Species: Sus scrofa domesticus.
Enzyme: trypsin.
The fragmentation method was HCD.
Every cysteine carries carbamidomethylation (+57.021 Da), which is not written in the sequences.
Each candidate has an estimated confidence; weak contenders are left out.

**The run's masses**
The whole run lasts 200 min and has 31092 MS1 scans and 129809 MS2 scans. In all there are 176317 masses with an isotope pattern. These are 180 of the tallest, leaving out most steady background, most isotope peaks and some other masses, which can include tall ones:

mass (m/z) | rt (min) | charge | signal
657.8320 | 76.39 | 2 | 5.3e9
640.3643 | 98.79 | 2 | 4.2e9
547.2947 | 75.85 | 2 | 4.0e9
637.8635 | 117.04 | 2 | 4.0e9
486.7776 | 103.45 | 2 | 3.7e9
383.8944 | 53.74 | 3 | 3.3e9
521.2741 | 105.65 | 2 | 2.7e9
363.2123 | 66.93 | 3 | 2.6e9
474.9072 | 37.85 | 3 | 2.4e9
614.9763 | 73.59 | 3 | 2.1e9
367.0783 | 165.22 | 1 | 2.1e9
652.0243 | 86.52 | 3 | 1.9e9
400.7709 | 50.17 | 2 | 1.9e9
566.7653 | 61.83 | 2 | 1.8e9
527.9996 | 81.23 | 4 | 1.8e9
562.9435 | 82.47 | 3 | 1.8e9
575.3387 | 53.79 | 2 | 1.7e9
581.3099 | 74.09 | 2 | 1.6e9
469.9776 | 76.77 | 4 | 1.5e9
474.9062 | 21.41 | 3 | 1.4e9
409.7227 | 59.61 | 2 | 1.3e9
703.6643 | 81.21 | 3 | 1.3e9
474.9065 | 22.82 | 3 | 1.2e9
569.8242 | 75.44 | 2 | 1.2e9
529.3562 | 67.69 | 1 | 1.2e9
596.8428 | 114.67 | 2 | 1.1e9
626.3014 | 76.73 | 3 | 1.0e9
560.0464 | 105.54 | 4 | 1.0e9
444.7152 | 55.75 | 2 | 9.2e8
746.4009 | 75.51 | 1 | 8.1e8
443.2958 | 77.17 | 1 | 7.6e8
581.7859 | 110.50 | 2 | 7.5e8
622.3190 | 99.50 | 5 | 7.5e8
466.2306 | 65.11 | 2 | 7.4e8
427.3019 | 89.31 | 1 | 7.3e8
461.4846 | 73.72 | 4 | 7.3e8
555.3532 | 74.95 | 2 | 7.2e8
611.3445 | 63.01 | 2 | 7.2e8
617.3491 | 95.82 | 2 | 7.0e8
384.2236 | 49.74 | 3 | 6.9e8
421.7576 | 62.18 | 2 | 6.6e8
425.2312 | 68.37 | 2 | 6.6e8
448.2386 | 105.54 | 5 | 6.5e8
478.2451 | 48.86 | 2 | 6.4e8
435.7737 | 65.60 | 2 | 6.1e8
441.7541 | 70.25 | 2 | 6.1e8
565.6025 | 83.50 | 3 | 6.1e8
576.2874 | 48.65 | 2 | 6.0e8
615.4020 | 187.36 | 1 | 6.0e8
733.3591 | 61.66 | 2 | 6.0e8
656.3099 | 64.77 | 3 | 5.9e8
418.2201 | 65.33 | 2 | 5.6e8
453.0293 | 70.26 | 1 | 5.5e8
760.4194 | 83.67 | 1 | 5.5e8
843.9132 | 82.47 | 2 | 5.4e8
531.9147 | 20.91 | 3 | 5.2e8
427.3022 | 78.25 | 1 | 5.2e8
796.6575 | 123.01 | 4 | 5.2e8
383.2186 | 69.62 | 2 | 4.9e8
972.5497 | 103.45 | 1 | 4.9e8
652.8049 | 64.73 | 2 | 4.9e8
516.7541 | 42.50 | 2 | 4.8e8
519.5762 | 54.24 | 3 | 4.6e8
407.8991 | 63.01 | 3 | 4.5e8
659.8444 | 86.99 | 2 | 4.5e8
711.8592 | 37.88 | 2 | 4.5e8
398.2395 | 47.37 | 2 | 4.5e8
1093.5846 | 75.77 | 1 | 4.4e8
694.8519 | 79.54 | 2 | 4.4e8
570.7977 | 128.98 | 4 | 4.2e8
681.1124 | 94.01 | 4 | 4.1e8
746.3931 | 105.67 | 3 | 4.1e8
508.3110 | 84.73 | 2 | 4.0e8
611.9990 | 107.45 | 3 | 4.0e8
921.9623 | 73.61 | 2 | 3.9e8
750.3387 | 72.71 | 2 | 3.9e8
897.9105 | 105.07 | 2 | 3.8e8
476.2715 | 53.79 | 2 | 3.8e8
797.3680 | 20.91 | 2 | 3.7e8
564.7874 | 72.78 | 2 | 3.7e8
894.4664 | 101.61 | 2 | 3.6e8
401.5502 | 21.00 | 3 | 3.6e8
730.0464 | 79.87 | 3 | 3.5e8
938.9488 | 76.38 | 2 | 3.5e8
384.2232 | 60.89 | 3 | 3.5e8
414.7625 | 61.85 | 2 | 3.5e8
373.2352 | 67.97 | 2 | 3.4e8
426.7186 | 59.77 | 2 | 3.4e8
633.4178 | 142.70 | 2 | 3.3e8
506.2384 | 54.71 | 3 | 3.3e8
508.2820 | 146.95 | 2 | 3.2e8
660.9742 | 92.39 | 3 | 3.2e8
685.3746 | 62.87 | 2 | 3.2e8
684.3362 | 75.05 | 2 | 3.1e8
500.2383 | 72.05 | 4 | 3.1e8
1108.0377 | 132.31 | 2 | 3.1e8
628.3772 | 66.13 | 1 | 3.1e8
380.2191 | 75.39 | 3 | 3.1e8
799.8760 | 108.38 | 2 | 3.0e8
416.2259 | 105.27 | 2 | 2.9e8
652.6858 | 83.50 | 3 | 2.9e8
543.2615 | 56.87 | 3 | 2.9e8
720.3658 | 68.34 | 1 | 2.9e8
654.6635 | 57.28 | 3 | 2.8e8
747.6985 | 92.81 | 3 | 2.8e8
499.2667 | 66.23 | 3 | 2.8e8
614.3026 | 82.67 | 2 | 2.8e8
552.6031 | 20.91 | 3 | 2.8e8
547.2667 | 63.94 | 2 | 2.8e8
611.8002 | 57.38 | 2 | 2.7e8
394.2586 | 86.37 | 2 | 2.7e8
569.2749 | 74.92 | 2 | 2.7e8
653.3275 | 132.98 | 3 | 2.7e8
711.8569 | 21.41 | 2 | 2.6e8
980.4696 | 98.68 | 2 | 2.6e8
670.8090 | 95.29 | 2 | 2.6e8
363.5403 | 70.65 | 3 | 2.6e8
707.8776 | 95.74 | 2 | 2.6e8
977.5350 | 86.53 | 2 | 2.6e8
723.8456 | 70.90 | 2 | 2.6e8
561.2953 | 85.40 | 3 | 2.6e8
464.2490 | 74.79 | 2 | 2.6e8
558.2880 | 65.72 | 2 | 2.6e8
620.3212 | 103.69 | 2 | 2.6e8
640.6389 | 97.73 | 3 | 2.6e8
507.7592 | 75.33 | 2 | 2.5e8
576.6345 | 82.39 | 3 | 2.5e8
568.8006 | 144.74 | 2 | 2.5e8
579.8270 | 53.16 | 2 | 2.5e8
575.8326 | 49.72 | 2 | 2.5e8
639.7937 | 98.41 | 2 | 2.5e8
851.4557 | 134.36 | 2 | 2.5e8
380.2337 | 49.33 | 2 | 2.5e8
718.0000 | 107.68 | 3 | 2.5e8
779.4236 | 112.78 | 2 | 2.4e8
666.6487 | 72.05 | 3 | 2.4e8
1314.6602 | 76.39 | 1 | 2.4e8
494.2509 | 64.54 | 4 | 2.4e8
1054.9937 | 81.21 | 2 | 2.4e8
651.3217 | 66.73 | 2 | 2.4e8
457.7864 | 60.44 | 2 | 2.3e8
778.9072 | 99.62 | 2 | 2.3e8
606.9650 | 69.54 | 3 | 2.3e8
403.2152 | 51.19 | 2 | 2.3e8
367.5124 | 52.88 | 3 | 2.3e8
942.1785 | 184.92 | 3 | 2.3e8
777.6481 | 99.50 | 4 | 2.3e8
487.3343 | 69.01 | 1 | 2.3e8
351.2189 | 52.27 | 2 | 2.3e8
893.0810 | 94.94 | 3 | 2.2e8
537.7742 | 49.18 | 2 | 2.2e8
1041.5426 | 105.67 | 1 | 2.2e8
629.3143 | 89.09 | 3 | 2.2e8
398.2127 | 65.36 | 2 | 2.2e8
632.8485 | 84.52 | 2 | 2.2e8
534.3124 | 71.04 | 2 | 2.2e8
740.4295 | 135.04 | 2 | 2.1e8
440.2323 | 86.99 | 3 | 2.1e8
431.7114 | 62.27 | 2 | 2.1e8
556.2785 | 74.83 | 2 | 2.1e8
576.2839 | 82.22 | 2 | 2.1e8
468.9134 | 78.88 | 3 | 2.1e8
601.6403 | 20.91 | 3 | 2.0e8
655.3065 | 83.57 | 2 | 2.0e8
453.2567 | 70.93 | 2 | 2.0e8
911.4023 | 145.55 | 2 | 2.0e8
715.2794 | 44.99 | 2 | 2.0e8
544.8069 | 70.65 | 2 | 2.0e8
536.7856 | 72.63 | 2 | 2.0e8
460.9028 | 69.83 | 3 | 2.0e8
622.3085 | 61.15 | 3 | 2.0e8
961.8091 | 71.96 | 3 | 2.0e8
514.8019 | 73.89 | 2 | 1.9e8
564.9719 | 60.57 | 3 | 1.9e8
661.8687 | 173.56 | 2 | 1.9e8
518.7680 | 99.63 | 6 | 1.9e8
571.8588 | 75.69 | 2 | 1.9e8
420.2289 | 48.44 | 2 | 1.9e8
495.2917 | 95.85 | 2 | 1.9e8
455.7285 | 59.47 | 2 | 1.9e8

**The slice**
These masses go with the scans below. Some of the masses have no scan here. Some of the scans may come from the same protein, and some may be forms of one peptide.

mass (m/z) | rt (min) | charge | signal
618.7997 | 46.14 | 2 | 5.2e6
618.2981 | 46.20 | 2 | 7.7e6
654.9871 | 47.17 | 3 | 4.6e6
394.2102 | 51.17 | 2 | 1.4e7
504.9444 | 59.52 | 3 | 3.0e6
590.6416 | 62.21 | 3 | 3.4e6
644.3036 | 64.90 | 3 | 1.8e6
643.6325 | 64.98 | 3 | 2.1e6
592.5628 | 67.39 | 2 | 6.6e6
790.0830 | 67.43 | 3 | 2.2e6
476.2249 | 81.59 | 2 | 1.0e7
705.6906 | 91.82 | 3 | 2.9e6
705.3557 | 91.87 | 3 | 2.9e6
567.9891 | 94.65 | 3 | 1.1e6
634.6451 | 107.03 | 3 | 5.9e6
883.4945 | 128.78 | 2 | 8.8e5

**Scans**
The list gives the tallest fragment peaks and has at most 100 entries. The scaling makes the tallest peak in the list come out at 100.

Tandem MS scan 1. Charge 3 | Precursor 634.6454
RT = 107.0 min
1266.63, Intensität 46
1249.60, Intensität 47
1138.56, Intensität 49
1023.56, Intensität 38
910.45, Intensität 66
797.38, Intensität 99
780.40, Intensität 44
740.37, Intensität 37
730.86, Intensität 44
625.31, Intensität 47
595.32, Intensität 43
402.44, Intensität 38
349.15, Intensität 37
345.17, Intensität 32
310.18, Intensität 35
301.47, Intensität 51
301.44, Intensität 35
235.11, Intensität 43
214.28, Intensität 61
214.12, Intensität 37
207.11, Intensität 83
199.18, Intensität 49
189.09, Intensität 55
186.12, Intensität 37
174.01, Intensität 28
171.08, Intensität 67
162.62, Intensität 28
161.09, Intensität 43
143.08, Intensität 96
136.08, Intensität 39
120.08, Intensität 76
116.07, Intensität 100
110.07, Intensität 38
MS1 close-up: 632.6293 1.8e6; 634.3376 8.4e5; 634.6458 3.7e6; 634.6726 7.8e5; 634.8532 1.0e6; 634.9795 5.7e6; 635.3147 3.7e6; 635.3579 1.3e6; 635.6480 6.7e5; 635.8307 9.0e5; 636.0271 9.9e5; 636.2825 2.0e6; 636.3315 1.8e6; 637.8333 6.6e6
Proposed sequence: STSFNVQDLLSDREYK
ID confidence: secure
Fragment annotation: [(310.18, "y2"), (595.32, "y4"), (797.38, "y6"), (910.45, "y7"), (1023.56, "y8"), (1138.56, "y9"), (1266.63, "y10"), (740.37, "y12²⁺"), (189.09, "b2"), (1249.60, "y10-NH3"), (625.31, "y10-NH3²⁺"), (171.08, "b2-H2O"), (161.09, "a2"), (186.12, "internal NV-CO"), (207.11, "internal SF-CO"), (214.12, "internal NV"), (235.11, "internal SF"), (349.15, "internal SFN"), (120.08, "imm F"), (136.08, "imm Y")]

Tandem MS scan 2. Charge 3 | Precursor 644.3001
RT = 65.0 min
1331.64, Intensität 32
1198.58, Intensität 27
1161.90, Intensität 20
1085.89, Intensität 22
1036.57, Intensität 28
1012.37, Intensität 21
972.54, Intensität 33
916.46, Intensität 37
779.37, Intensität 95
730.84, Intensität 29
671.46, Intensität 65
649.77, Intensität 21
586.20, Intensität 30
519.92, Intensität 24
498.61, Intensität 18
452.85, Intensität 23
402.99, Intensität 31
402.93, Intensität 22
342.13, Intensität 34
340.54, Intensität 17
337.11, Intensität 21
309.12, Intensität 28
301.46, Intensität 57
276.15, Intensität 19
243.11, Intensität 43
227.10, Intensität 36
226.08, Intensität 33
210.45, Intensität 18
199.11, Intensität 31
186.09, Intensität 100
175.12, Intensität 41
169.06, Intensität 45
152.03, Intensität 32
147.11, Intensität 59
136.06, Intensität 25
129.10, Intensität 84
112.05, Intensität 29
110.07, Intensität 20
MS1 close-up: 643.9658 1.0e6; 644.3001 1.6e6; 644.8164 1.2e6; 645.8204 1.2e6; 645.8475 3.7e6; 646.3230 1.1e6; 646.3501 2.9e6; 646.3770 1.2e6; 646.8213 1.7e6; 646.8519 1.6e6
Proposed sequence: GQGEPEDEDGEDVRGVLK as its M+2 isotope
ID confidence: probable
Fragment annotation: [(147.11, "y1"), (671.46, "y6"), (972.54, "y9"), (1331.64, "y12"), (730.84, "y13²⁺"), (779.37, "y14²⁺"), (186.09, "b2"), (243.11, "b3"), (129.10, "y1-H2O"), (169.06, "b2-NH3"), (226.08, "b3-NH3"), (342.13, "internal PED"), (586.20, "internal PEDED")]

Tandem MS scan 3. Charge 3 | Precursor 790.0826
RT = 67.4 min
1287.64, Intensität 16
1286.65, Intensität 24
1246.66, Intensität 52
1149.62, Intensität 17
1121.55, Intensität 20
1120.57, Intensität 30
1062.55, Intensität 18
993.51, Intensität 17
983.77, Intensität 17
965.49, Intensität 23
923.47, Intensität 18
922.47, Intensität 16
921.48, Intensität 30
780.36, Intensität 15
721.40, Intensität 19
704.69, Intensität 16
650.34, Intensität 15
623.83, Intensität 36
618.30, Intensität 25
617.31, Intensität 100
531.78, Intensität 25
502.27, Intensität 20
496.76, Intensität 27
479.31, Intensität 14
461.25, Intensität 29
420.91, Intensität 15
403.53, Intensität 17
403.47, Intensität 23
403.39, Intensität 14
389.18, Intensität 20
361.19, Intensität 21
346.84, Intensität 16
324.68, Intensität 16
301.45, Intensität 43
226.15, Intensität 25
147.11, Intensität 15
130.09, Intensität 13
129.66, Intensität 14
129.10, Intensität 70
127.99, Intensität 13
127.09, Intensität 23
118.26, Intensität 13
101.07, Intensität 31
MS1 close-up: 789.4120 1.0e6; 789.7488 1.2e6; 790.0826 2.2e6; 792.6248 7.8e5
Proposed sequence: AAEGPKPVGNAQPSGFLKPMGNAK as its M+2 isotope
ID confidence: probable
Fragment annotation: [(147.11, "y1"), (617.31, "y6"), (531.78, "y10²⁺"), (1149.62, "y11"), (1246.66, "y12"), (623.83, "y12²⁺"), (921.48, "b10"), (461.25, "b10²⁺"), (496.76, "b11²⁺"), (1120.57, "b12"), (129.10, "y1-H2O"), (130.09, "y1-NH3"), (1286.65, "b14-H2O"), (1287.64, "b14-NH3"), (389.18, "internal PSGF"), (502.27, "internal PSGFL"), (101.07, "imm Q")]

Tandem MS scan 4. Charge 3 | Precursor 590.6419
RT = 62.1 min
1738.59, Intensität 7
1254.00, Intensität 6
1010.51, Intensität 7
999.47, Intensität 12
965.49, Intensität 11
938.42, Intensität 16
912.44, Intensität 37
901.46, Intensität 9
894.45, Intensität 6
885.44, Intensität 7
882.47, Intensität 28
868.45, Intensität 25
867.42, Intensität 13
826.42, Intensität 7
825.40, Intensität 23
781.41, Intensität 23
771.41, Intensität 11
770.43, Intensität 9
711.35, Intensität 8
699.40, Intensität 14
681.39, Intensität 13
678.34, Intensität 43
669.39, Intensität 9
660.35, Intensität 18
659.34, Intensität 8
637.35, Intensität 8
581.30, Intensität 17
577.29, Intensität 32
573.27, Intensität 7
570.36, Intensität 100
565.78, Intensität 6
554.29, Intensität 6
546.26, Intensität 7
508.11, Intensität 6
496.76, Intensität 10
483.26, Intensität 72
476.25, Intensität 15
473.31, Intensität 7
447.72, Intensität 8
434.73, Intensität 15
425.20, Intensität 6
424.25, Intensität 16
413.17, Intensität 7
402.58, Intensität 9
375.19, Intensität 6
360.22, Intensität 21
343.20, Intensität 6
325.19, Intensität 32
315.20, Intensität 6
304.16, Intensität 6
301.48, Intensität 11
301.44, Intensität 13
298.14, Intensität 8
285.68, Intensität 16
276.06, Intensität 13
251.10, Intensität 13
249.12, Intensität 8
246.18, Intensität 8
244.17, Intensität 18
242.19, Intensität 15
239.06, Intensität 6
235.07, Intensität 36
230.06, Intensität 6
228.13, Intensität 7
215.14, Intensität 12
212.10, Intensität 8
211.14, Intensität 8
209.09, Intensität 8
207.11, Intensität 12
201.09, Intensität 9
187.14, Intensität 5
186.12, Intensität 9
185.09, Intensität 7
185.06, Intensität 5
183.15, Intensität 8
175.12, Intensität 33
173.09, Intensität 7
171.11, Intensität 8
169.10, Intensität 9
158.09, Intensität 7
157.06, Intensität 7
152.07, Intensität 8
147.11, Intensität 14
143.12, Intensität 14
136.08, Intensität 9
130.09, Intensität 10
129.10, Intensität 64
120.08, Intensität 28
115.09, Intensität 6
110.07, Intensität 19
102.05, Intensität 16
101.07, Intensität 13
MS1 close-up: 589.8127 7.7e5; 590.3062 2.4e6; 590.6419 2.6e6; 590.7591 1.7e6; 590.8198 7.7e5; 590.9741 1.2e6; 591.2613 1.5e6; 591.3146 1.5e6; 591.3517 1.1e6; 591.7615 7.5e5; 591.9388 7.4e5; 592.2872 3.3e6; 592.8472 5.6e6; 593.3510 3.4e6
Proposed sequence: KLPAEN[Deamidated]GSSNAEPLNVK as its M+1 isotope
ID confidence: probable
Fragment annotation: [(147.11, "y1"), (246.18, "y2"), (360.22, "y3"), (473.31, "y4"), (570.36, "y5"), (285.68, "y5²⁺"), (699.40, "y6"), (770.43, "y7"), (242.19, "b2"), (711.35, "b7"), (885.44, "b9"), (999.47, "b10"), (129.10, "y1-H2O"), (130.09, "y1-NH3"), (343.20, "y3-NH3"), (681.39, "y6-H2O"), (867.42, "b9-H2O"), (298.14, "internal PAE"), (325.19, "internal PLN"), (413.17, "internal PAEN[Deamidated]"), (424.25, "internal PLNV"), (102.05, "imm E")]

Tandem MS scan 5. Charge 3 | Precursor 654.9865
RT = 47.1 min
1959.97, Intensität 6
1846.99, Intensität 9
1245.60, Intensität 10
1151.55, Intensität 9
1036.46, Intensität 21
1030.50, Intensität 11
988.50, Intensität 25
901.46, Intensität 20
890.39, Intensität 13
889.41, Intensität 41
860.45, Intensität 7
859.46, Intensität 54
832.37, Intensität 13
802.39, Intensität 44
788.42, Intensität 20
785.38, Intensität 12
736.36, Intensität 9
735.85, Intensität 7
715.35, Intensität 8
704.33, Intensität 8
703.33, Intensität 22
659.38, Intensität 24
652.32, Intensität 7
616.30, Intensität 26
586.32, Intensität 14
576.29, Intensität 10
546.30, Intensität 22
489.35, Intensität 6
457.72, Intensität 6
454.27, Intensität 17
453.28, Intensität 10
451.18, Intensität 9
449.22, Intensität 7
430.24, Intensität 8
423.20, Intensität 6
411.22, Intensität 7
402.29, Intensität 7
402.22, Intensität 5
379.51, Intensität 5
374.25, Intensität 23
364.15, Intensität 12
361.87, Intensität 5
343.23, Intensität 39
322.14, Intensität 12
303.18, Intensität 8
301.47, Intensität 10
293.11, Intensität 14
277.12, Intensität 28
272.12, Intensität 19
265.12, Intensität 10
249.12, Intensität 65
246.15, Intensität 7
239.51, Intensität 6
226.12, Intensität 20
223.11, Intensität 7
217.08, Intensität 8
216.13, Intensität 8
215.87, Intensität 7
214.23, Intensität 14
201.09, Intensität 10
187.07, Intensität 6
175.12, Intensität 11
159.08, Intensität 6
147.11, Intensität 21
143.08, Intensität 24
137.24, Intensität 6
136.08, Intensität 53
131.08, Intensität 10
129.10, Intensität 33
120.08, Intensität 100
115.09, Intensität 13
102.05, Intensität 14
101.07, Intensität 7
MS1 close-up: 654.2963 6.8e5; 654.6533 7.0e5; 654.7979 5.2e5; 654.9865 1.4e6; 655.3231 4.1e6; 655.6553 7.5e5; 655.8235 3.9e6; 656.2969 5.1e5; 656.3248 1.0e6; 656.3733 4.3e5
Proposed sequence: FESKPQSQEVSEDQPVK as its M+1 isotope
ID confidence: secure
Fragment annotation: [(147.11, "y1"), (343.23, "y3"), (586.32, "y5"), (715.35, "y6"), (802.39, "y7"), (901.46, "y8"), (1030.50, "y9"), (1245.60, "y11"), (735.85, "y13²⁺"), (277.12, "b2"), (364.15, "b3"), (129.10, "y1-H2O"), (453.28, "y4-H2O"), (454.27, "y4-NH3"), (785.38, "y7-NH3"), (457.72, "b8-H2O²⁺"), (249.12, "a2"), (101.07, "imm Q"), (102.05, "imm E"), (120.08, "imm F"), (736.36, "y13²⁺+i")]

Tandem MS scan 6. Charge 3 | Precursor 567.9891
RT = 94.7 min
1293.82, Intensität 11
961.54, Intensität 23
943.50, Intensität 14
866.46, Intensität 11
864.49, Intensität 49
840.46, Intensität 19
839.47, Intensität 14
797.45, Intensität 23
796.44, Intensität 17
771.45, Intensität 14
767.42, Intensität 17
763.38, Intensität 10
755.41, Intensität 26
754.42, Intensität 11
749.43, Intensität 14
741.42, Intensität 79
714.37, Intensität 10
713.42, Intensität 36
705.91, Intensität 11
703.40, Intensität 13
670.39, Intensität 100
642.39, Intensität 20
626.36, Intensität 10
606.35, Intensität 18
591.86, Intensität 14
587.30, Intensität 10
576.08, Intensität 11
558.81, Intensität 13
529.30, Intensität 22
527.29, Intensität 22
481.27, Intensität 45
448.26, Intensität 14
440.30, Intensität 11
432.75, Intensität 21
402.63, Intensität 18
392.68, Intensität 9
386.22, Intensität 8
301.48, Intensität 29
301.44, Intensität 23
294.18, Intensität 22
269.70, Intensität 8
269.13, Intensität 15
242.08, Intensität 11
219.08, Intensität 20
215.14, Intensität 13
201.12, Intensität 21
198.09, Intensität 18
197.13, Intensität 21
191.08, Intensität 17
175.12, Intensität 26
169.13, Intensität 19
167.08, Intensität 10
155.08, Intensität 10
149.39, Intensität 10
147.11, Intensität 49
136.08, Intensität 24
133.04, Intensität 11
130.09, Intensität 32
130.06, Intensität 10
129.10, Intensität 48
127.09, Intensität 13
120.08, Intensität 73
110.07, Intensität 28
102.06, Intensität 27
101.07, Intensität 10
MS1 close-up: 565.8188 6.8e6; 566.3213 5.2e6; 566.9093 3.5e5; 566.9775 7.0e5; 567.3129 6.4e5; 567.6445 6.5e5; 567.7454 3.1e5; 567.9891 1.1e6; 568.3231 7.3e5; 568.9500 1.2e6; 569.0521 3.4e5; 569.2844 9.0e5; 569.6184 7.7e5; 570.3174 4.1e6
Proposed sequence: RLAVTEAPPSFSSVLK
ID confidence: probable
Fragment annotation: [(147.11, "y1"), (767.42, "y7"), (864.49, "y8"), (432.75, "y8²⁺"), (961.54, "y9"), (481.27, "y9²⁺"), (440.30, "b4"), (670.39, "b6"), (741.42, "b7"), (129.10, "y1-H2O"), (130.09, "y1-NH3"), (215.14, "y4-NH3²⁺"), (749.43, "y7-H2O"), (127.09, "b2-NH3²⁺"), (642.39, "a6"), (102.06, "imm E"), (120.08, "imm F")]

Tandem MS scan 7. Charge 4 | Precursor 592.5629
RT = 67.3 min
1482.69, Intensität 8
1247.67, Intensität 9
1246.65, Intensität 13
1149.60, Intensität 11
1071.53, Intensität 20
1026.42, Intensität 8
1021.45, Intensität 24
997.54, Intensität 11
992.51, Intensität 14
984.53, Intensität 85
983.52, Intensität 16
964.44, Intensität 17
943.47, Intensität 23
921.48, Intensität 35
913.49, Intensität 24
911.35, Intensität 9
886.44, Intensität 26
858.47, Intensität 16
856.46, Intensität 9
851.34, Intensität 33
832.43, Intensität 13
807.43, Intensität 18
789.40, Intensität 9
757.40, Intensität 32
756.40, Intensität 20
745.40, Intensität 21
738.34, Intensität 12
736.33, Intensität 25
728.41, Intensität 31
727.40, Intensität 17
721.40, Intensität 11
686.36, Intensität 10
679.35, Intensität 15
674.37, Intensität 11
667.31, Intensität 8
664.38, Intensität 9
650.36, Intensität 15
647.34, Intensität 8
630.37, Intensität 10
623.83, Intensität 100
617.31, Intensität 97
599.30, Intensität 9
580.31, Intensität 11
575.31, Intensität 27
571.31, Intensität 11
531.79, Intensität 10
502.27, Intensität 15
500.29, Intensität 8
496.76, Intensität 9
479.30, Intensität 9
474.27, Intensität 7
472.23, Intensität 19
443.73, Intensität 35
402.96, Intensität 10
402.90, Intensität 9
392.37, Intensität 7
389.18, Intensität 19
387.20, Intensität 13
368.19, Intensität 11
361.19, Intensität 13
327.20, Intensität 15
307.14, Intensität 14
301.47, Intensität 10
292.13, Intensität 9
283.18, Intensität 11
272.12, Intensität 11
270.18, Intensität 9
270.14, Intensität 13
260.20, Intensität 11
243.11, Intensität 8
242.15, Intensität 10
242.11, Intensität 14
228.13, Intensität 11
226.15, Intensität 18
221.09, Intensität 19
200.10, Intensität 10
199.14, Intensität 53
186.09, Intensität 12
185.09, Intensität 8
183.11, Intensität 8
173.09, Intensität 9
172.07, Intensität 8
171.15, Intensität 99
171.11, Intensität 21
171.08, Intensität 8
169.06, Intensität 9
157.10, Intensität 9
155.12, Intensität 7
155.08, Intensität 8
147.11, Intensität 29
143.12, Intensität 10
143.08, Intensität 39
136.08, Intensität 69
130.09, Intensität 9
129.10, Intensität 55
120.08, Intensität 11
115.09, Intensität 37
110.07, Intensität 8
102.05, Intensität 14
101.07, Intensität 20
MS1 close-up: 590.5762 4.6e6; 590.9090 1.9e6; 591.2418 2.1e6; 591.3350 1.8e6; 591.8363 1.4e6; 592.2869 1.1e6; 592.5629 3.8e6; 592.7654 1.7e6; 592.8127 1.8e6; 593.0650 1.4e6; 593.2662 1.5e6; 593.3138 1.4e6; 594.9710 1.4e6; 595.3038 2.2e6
Proposed sequence: AAEGPKPVGNAQPSGFLKPMGNAK as its M+1 isotope
ID confidence: secure
Fragment annotation: [(147.11, "y1"), (617.31, "y6"), (745.40, "y7"), (858.47, "y8"), (531.79, "y10²⁺"), (1149.60, "y11"), (575.31, "y11²⁺"), (1246.65, "y12"), (623.83, "y12²⁺"), (143.08, "b2"), (272.12, "b3"), (807.43, "b9"), (921.48, "b10"), (992.51, "b11"), (496.76, "b11²⁺"), (129.10, "y1-H2O"), (130.09, "y1-NH3"), (679.35, "y13-NH3²⁺"), (115.09, "a2"), (242.11, "internal PSG"), (243.11, "internal GNA"), (283.18, "internal GPK"), (292.13, "internal SGF"), (368.19, "internal PVGN"), (389.18, "internal PSGF"), (479.30, "internal PKPVG"), (502.27, "internal PSGFL"), (101.07, "imm Q"), (102.05, "imm E"), (120.08, "imm F")]

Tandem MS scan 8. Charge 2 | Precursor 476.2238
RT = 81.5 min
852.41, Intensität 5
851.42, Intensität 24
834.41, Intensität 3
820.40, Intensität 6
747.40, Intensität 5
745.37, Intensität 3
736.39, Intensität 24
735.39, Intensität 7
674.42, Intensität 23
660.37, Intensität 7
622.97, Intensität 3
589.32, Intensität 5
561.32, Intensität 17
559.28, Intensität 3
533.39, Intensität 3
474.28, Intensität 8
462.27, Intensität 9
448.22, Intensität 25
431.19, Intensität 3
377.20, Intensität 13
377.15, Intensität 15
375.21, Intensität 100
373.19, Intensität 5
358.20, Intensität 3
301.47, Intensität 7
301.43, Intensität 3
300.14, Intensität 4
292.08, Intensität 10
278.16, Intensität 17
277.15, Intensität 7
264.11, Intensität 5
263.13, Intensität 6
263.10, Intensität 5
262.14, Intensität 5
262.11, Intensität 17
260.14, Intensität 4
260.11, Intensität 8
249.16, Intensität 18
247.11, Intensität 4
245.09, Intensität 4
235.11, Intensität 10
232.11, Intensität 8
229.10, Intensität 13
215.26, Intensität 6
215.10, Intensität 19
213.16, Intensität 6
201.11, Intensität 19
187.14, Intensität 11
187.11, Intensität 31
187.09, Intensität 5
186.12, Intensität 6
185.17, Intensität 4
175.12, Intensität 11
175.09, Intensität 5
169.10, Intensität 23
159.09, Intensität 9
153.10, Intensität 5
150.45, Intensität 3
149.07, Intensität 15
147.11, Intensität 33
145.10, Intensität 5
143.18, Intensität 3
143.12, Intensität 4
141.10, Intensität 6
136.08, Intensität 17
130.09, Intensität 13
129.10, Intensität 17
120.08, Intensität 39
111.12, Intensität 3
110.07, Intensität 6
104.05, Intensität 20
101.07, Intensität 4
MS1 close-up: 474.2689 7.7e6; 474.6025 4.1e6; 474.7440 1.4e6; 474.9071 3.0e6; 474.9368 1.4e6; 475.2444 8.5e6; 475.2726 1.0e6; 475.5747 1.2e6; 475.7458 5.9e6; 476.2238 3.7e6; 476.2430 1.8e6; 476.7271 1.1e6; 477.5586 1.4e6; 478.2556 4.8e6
Proposed sequence: MCVIWDK
ID confidence: secure
Fragment annotation: [(147.11, "y1"), (262.14, "y2"), (448.22, "y3"), (660.37, "y5"), (820.40, "y6"), (292.08, "b2"), (129.10, "y1-H2O"), (130.09, "y1-NH3"), (431.19, "y3-NH3"), (104.05, "imm M"), (159.09, "imm W")]

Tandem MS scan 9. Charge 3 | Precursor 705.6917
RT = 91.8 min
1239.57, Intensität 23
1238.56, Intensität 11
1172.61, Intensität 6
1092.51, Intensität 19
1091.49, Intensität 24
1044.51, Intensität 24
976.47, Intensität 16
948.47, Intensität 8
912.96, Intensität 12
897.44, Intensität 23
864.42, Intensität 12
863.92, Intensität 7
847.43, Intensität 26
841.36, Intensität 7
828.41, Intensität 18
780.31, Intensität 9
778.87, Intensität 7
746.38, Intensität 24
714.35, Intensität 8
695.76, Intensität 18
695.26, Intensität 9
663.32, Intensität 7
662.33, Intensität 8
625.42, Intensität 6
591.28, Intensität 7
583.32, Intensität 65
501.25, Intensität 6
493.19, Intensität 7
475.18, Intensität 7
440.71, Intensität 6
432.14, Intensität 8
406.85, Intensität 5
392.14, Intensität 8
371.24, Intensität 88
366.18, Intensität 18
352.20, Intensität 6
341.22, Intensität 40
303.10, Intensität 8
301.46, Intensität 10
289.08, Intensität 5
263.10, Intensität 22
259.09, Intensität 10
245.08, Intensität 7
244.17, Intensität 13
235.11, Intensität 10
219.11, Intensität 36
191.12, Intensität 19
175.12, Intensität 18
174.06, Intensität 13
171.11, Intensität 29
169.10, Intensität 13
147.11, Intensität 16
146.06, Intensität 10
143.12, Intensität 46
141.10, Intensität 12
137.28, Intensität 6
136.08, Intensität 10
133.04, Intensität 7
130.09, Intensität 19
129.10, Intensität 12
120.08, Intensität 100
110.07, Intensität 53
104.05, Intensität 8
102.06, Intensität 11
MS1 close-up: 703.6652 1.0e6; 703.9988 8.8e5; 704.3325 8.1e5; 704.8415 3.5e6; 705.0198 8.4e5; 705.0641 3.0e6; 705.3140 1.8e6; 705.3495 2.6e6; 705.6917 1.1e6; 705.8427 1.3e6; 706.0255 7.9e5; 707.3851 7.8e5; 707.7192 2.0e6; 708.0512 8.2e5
Proposed sequence: FAAPAVETRPSIWGECPPK as its M+2 isotope
ID confidence: secure
Fragment annotation: [(147.11, "y1"), (244.17, "y2"), (341.22, "y3"), (171.11, "y3²⁺"), (501.25, "y4"), (714.35, "y12²⁺"), (778.87, "y13²⁺"), (828.41, "y14²⁺"), (863.92, "y15²⁺"), (219.11, "b2"), (129.10, "y1-H2O"), (130.09, "y1-NH3"), (191.12, "a2"), (102.06, "imm E"), (120.08, "imm F"), (133.04, "imm C(cam)"), (864.42, "y15²⁺+i")]

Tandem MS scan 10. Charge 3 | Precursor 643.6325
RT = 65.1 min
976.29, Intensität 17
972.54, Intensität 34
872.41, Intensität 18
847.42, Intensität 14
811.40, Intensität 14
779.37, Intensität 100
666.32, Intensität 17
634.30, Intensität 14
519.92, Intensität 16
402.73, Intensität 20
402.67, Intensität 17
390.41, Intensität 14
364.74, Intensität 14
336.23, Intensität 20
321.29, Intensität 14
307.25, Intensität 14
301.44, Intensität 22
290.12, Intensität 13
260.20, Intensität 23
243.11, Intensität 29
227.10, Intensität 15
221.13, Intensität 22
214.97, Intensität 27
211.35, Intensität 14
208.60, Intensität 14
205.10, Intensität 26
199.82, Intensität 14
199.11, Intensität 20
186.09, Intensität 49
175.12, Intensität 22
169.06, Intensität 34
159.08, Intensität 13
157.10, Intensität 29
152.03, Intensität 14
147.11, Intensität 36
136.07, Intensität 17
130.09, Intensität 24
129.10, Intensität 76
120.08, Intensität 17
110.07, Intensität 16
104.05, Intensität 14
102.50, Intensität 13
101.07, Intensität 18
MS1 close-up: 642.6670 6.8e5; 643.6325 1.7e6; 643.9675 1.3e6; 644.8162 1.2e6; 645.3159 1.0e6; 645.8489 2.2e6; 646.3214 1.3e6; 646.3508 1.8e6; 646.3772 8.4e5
Proposed sequence: GQGEPEDEDGEDVRGVLK
ID confidence: probable
Fragment annotation: [(147.11, "y1"), (260.20, "y2"), (336.23, "y6²⁺"), (972.54, "y9"), (666.32, "y12²⁺"), (779.37, "y14²⁺"), (872.41, "y16²⁺"), (186.09, "b2"), (243.11, "b3"), (129.10, "y1-H2O"), (130.09, "y1-NH3"), (169.06, "b2-NH3"), (101.07, "imm Q")]

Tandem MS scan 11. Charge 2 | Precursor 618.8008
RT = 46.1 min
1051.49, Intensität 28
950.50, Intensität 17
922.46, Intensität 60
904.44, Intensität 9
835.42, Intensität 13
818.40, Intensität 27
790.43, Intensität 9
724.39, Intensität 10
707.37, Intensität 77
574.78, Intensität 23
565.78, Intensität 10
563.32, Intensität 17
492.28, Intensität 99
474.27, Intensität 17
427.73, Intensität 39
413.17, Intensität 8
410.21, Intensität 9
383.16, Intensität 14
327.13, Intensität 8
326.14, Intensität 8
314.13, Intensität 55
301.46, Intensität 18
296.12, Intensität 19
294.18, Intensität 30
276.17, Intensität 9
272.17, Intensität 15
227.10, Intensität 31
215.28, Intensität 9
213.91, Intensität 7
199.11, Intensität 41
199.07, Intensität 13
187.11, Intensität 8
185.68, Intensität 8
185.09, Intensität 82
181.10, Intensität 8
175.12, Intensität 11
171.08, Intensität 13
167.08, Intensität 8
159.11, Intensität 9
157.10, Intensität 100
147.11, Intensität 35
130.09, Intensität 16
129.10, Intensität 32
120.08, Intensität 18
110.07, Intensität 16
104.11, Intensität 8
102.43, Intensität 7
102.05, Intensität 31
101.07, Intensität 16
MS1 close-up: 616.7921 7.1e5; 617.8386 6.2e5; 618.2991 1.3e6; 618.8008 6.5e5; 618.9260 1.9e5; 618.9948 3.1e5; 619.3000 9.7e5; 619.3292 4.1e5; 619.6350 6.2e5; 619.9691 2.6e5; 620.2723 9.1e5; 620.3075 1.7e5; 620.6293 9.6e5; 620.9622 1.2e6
Proposed sequence: SPESQGSAPTFK as its M+1 isotope
ID confidence: secure
Fragment annotation: [(147.11, "y1"), (294.18, "y2"), (492.28, "y4"), (563.32, "y5"), (707.37, "y7"), (835.42, "y8"), (922.46, "y9"), (1051.49, "y10"), (574.78, "y11²⁺"), (185.09, "b2"), (314.13, "b3"), (129.10, "y1-H2O"), (130.09, "y1-NH3"), (276.17, "y2-H2O"), (474.27, "y4-H2O"), (818.40, "y8-NH3"), (904.44, "y9-H2O"), (565.78, "y11-H2O²⁺"), (167.08, "b2-H2O"), (296.12, "b3-H2O"), (383.16, "b4-H2O"), (157.10, "a2"), (181.10, "internal PT-H2O"), (199.11, "internal PT"), (227.10, "internal PE"), (101.07, "imm Q"), (102.05, "imm E"), (120.08, "imm F")]

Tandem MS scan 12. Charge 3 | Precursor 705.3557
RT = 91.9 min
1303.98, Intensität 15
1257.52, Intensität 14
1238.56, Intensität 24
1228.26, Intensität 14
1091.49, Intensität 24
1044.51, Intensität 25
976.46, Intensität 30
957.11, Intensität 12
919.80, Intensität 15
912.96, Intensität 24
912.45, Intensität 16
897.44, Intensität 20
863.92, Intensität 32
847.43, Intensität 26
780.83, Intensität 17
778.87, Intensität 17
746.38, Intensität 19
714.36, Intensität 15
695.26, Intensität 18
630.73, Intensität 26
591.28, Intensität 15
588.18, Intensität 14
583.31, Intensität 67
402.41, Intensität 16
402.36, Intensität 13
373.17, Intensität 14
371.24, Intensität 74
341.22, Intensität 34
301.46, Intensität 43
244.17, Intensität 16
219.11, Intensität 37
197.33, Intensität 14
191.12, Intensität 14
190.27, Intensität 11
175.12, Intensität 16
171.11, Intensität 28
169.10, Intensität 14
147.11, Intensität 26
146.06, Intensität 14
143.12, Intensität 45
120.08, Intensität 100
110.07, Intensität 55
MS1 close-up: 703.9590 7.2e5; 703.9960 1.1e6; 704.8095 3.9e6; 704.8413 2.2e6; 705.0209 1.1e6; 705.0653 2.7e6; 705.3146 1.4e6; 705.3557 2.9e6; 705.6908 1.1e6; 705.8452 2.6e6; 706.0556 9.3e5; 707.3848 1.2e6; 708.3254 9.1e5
Proposed sequence: FAAPAVETRPSIWGECPPK as its M+1 isotope
ID confidence: probable
Fragment annotation: [(147.11, "y1"), (244.17, "y2"), (341.22, "y3"), (171.11, "y3²⁺"), (714.36, "y12²⁺"), (778.87, "y13²⁺"), (863.92, "y15²⁺"), (912.45, "y16²⁺"), (219.11, "b2"), (191.12, "a2"), (120.08, "imm F"), (912.96, "y16²⁺+i")]

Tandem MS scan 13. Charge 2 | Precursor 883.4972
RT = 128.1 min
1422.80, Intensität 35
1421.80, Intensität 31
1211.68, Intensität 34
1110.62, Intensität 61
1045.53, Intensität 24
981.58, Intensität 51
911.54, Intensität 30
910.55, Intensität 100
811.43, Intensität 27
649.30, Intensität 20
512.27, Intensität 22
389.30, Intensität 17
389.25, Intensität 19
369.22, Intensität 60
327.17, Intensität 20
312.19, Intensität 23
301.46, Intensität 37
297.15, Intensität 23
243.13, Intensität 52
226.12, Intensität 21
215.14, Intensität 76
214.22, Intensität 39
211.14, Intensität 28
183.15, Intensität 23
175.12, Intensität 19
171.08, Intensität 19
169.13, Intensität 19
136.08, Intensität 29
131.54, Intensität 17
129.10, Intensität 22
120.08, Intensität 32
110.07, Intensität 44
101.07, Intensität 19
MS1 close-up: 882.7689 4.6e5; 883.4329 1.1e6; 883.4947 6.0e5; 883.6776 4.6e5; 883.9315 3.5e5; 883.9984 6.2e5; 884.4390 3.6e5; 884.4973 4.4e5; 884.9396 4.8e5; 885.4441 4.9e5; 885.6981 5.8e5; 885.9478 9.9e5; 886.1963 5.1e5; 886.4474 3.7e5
Proposed sequence: VGSTPLTEAPAFILPPR
ID confidence: probable
Fragment annotation: [(175.12, "y1"), (369.22, "y3"), (910.55, "y8"), (981.58, "y9"), (1110.62, "y10"), (1211.68, "y11"), (1421.80, "y13"), (226.12, "b3-H2O"), (327.17, "b4-H2O"), (129.10, "a2"), (183.15, "internal PL-CO"), (211.14, "internal PL"), (215.14, "internal LT"), (312.19, "internal TPL"), (512.27, "internal PLTEA"), (120.08, "imm F"), (1422.80, "y13+i")]

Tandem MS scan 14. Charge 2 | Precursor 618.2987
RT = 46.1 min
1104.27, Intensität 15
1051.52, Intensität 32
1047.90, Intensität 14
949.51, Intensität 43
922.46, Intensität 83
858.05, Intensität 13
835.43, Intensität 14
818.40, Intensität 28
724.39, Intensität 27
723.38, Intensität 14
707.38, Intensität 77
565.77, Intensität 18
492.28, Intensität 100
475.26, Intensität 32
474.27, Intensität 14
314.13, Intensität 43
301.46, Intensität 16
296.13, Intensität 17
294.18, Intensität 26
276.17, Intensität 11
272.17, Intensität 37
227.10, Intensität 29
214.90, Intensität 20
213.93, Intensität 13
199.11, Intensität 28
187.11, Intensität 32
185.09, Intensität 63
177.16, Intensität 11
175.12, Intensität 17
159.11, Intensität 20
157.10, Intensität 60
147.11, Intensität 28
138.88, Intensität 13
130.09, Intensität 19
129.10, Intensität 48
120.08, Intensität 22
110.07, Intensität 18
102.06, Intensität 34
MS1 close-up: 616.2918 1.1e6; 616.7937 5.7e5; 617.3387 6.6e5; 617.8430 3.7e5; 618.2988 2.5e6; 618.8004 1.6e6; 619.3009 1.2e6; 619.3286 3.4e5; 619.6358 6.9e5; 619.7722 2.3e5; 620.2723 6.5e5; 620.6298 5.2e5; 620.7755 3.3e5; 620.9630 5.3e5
Proposed sequence: SPESQGSAPTFK
ID confidence: secure
Fragment annotation: [(147.11, "y1"), (294.18, "y2"), (492.28, "y4"), (707.38, "y7"), (835.43, "y8"), (922.46, "y9"), (1051.52, "y10"), (185.09, "b2"), (314.13, "b3"), (129.10, "y1-H2O"), (130.09, "y1-NH3"), (276.17, "y2-H2O"), (474.27, "y4-H2O"), (475.26, "y4-NH3"), (818.40, "y8-NH3"), (565.77, "y11-H2O²⁺"), (296.13, "b3-H2O"), (157.10, "a2"), (199.11, "internal PT"), (227.10, "internal PE"), (102.06, "imm E"), (120.08, "imm F")]

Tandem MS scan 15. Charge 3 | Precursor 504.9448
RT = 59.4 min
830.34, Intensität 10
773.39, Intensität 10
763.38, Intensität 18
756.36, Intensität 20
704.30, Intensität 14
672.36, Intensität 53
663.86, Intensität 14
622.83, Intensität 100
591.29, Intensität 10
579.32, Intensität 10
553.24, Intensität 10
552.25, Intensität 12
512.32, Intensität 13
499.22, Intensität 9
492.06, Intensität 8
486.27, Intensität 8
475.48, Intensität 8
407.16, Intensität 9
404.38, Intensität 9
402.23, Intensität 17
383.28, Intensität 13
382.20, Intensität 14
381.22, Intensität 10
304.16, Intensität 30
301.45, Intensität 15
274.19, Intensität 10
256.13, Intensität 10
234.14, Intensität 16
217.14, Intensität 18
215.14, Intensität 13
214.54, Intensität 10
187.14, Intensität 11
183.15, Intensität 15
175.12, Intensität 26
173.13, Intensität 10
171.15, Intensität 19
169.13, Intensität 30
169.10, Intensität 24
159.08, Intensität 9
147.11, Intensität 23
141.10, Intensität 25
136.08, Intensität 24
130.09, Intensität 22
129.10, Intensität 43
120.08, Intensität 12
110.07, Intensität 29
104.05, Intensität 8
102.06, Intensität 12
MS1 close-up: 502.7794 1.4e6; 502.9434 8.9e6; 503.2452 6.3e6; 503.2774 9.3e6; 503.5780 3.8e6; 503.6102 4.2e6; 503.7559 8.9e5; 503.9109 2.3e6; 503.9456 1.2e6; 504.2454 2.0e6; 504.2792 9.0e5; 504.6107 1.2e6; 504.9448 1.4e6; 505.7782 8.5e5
Proposed sequence: APVSGTLLPSREER as its M+1 isotope
ID confidence: probable
Fragment annotation: [(175.12, "y1"), (304.16, "y2"), (773.39, "y6"), (579.32, "y10²⁺"), (622.83, "y11²⁺"), (672.36, "y12²⁺"), (169.10, "b2"), (756.36, "y6-NH3"), (663.86, "y12-NH3²⁺"), (141.10, "a2"), (102.06, "imm E")]

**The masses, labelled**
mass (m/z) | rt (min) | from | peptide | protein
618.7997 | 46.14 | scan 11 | SPESQGSAPTFK as its M+1 isotope | Myosin light chain kinase, smooth muscle (A0A8D1CAG3)
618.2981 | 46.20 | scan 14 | SPESQGSAPTFK | Myosin light chain kinase, smooth muscle (A0A8D1CAG3)
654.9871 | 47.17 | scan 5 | FESKPQSQEVSEDQPVK as its M+1 isotope | Myosin light chain kinase, smooth muscle (A0A8D1CAG3)
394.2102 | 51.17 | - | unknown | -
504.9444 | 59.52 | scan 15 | APVSGTLLPSREER as its M+1 isotope | Myosin light chain kinase, smooth muscle (A0A8D1CAG3)
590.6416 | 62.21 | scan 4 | KLPAEN[Deamidated]GSSNAEPLNVK as its M+1 isotope | Myosin light chain kinase, smooth muscle (A0A8D1CAG3)
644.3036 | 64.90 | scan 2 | GQGEPEDEDGEDVRGVLK as its M+2 isotope | Myosin light chain kinase, smooth muscle (A0A8D1CAG3)
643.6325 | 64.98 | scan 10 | GQGEPEDEDGEDVRGVLK | Myosin light chain kinase, smooth muscle (A0A8D1CAG3)
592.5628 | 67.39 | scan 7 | AAEGPKPVGNAQPSGFLKPMGNAK as its M+1 isotope | Myosin light chain kinase, smooth muscle (A0A8D1CAG3)
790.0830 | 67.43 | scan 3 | AAEGPKPVGNAQPSGFLKPMGNAK as its M+2 isotope | Myosin light chain kinase, smooth muscle (A0A8D1CAG3)
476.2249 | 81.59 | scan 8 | MCVIWDK | Dihydropyrimidinase-related protein 3 (A0A480J4N5)
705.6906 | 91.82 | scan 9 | FAAPAVETRPSIWGECPPK as its M+2 isotope | Myosin light chain kinase, smooth muscle (A0A8D1CAG3)
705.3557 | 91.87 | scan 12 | FAAPAVETRPSIWGECPPK as its M+1 isotope | Myosin light chain kinase, smooth muscle (A0A8D1CAG3)
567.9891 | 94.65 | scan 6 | RLAVTEAPPSFSSVLK | Myosin light chain kinase, smooth muscle (A0A8D1CAG3)
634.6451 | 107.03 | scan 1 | STSFNVQDLLSDREYK | Myosin light chain kinase, smooth muscle (A0A8D1CAG3)
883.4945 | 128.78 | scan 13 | VGSTPLTEAPAFILPPR | Myosin light chain kinase, smooth muscle (A0A8D1CAG3)

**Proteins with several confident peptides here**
- Scans 1, 2, 3, 4, 5, 6, 7, 9, 10, 11, 12, 13, 14 and 15: 10 peptides of Myosin light chain kinase, smooth muscle (A0A8D1CAG3). These scans cover residues 24-40, 144-162, 358-371, 416-432, 506-521, 856-873, 989-1029, 1173-1184 and 1469-1484 of its 1999 residues.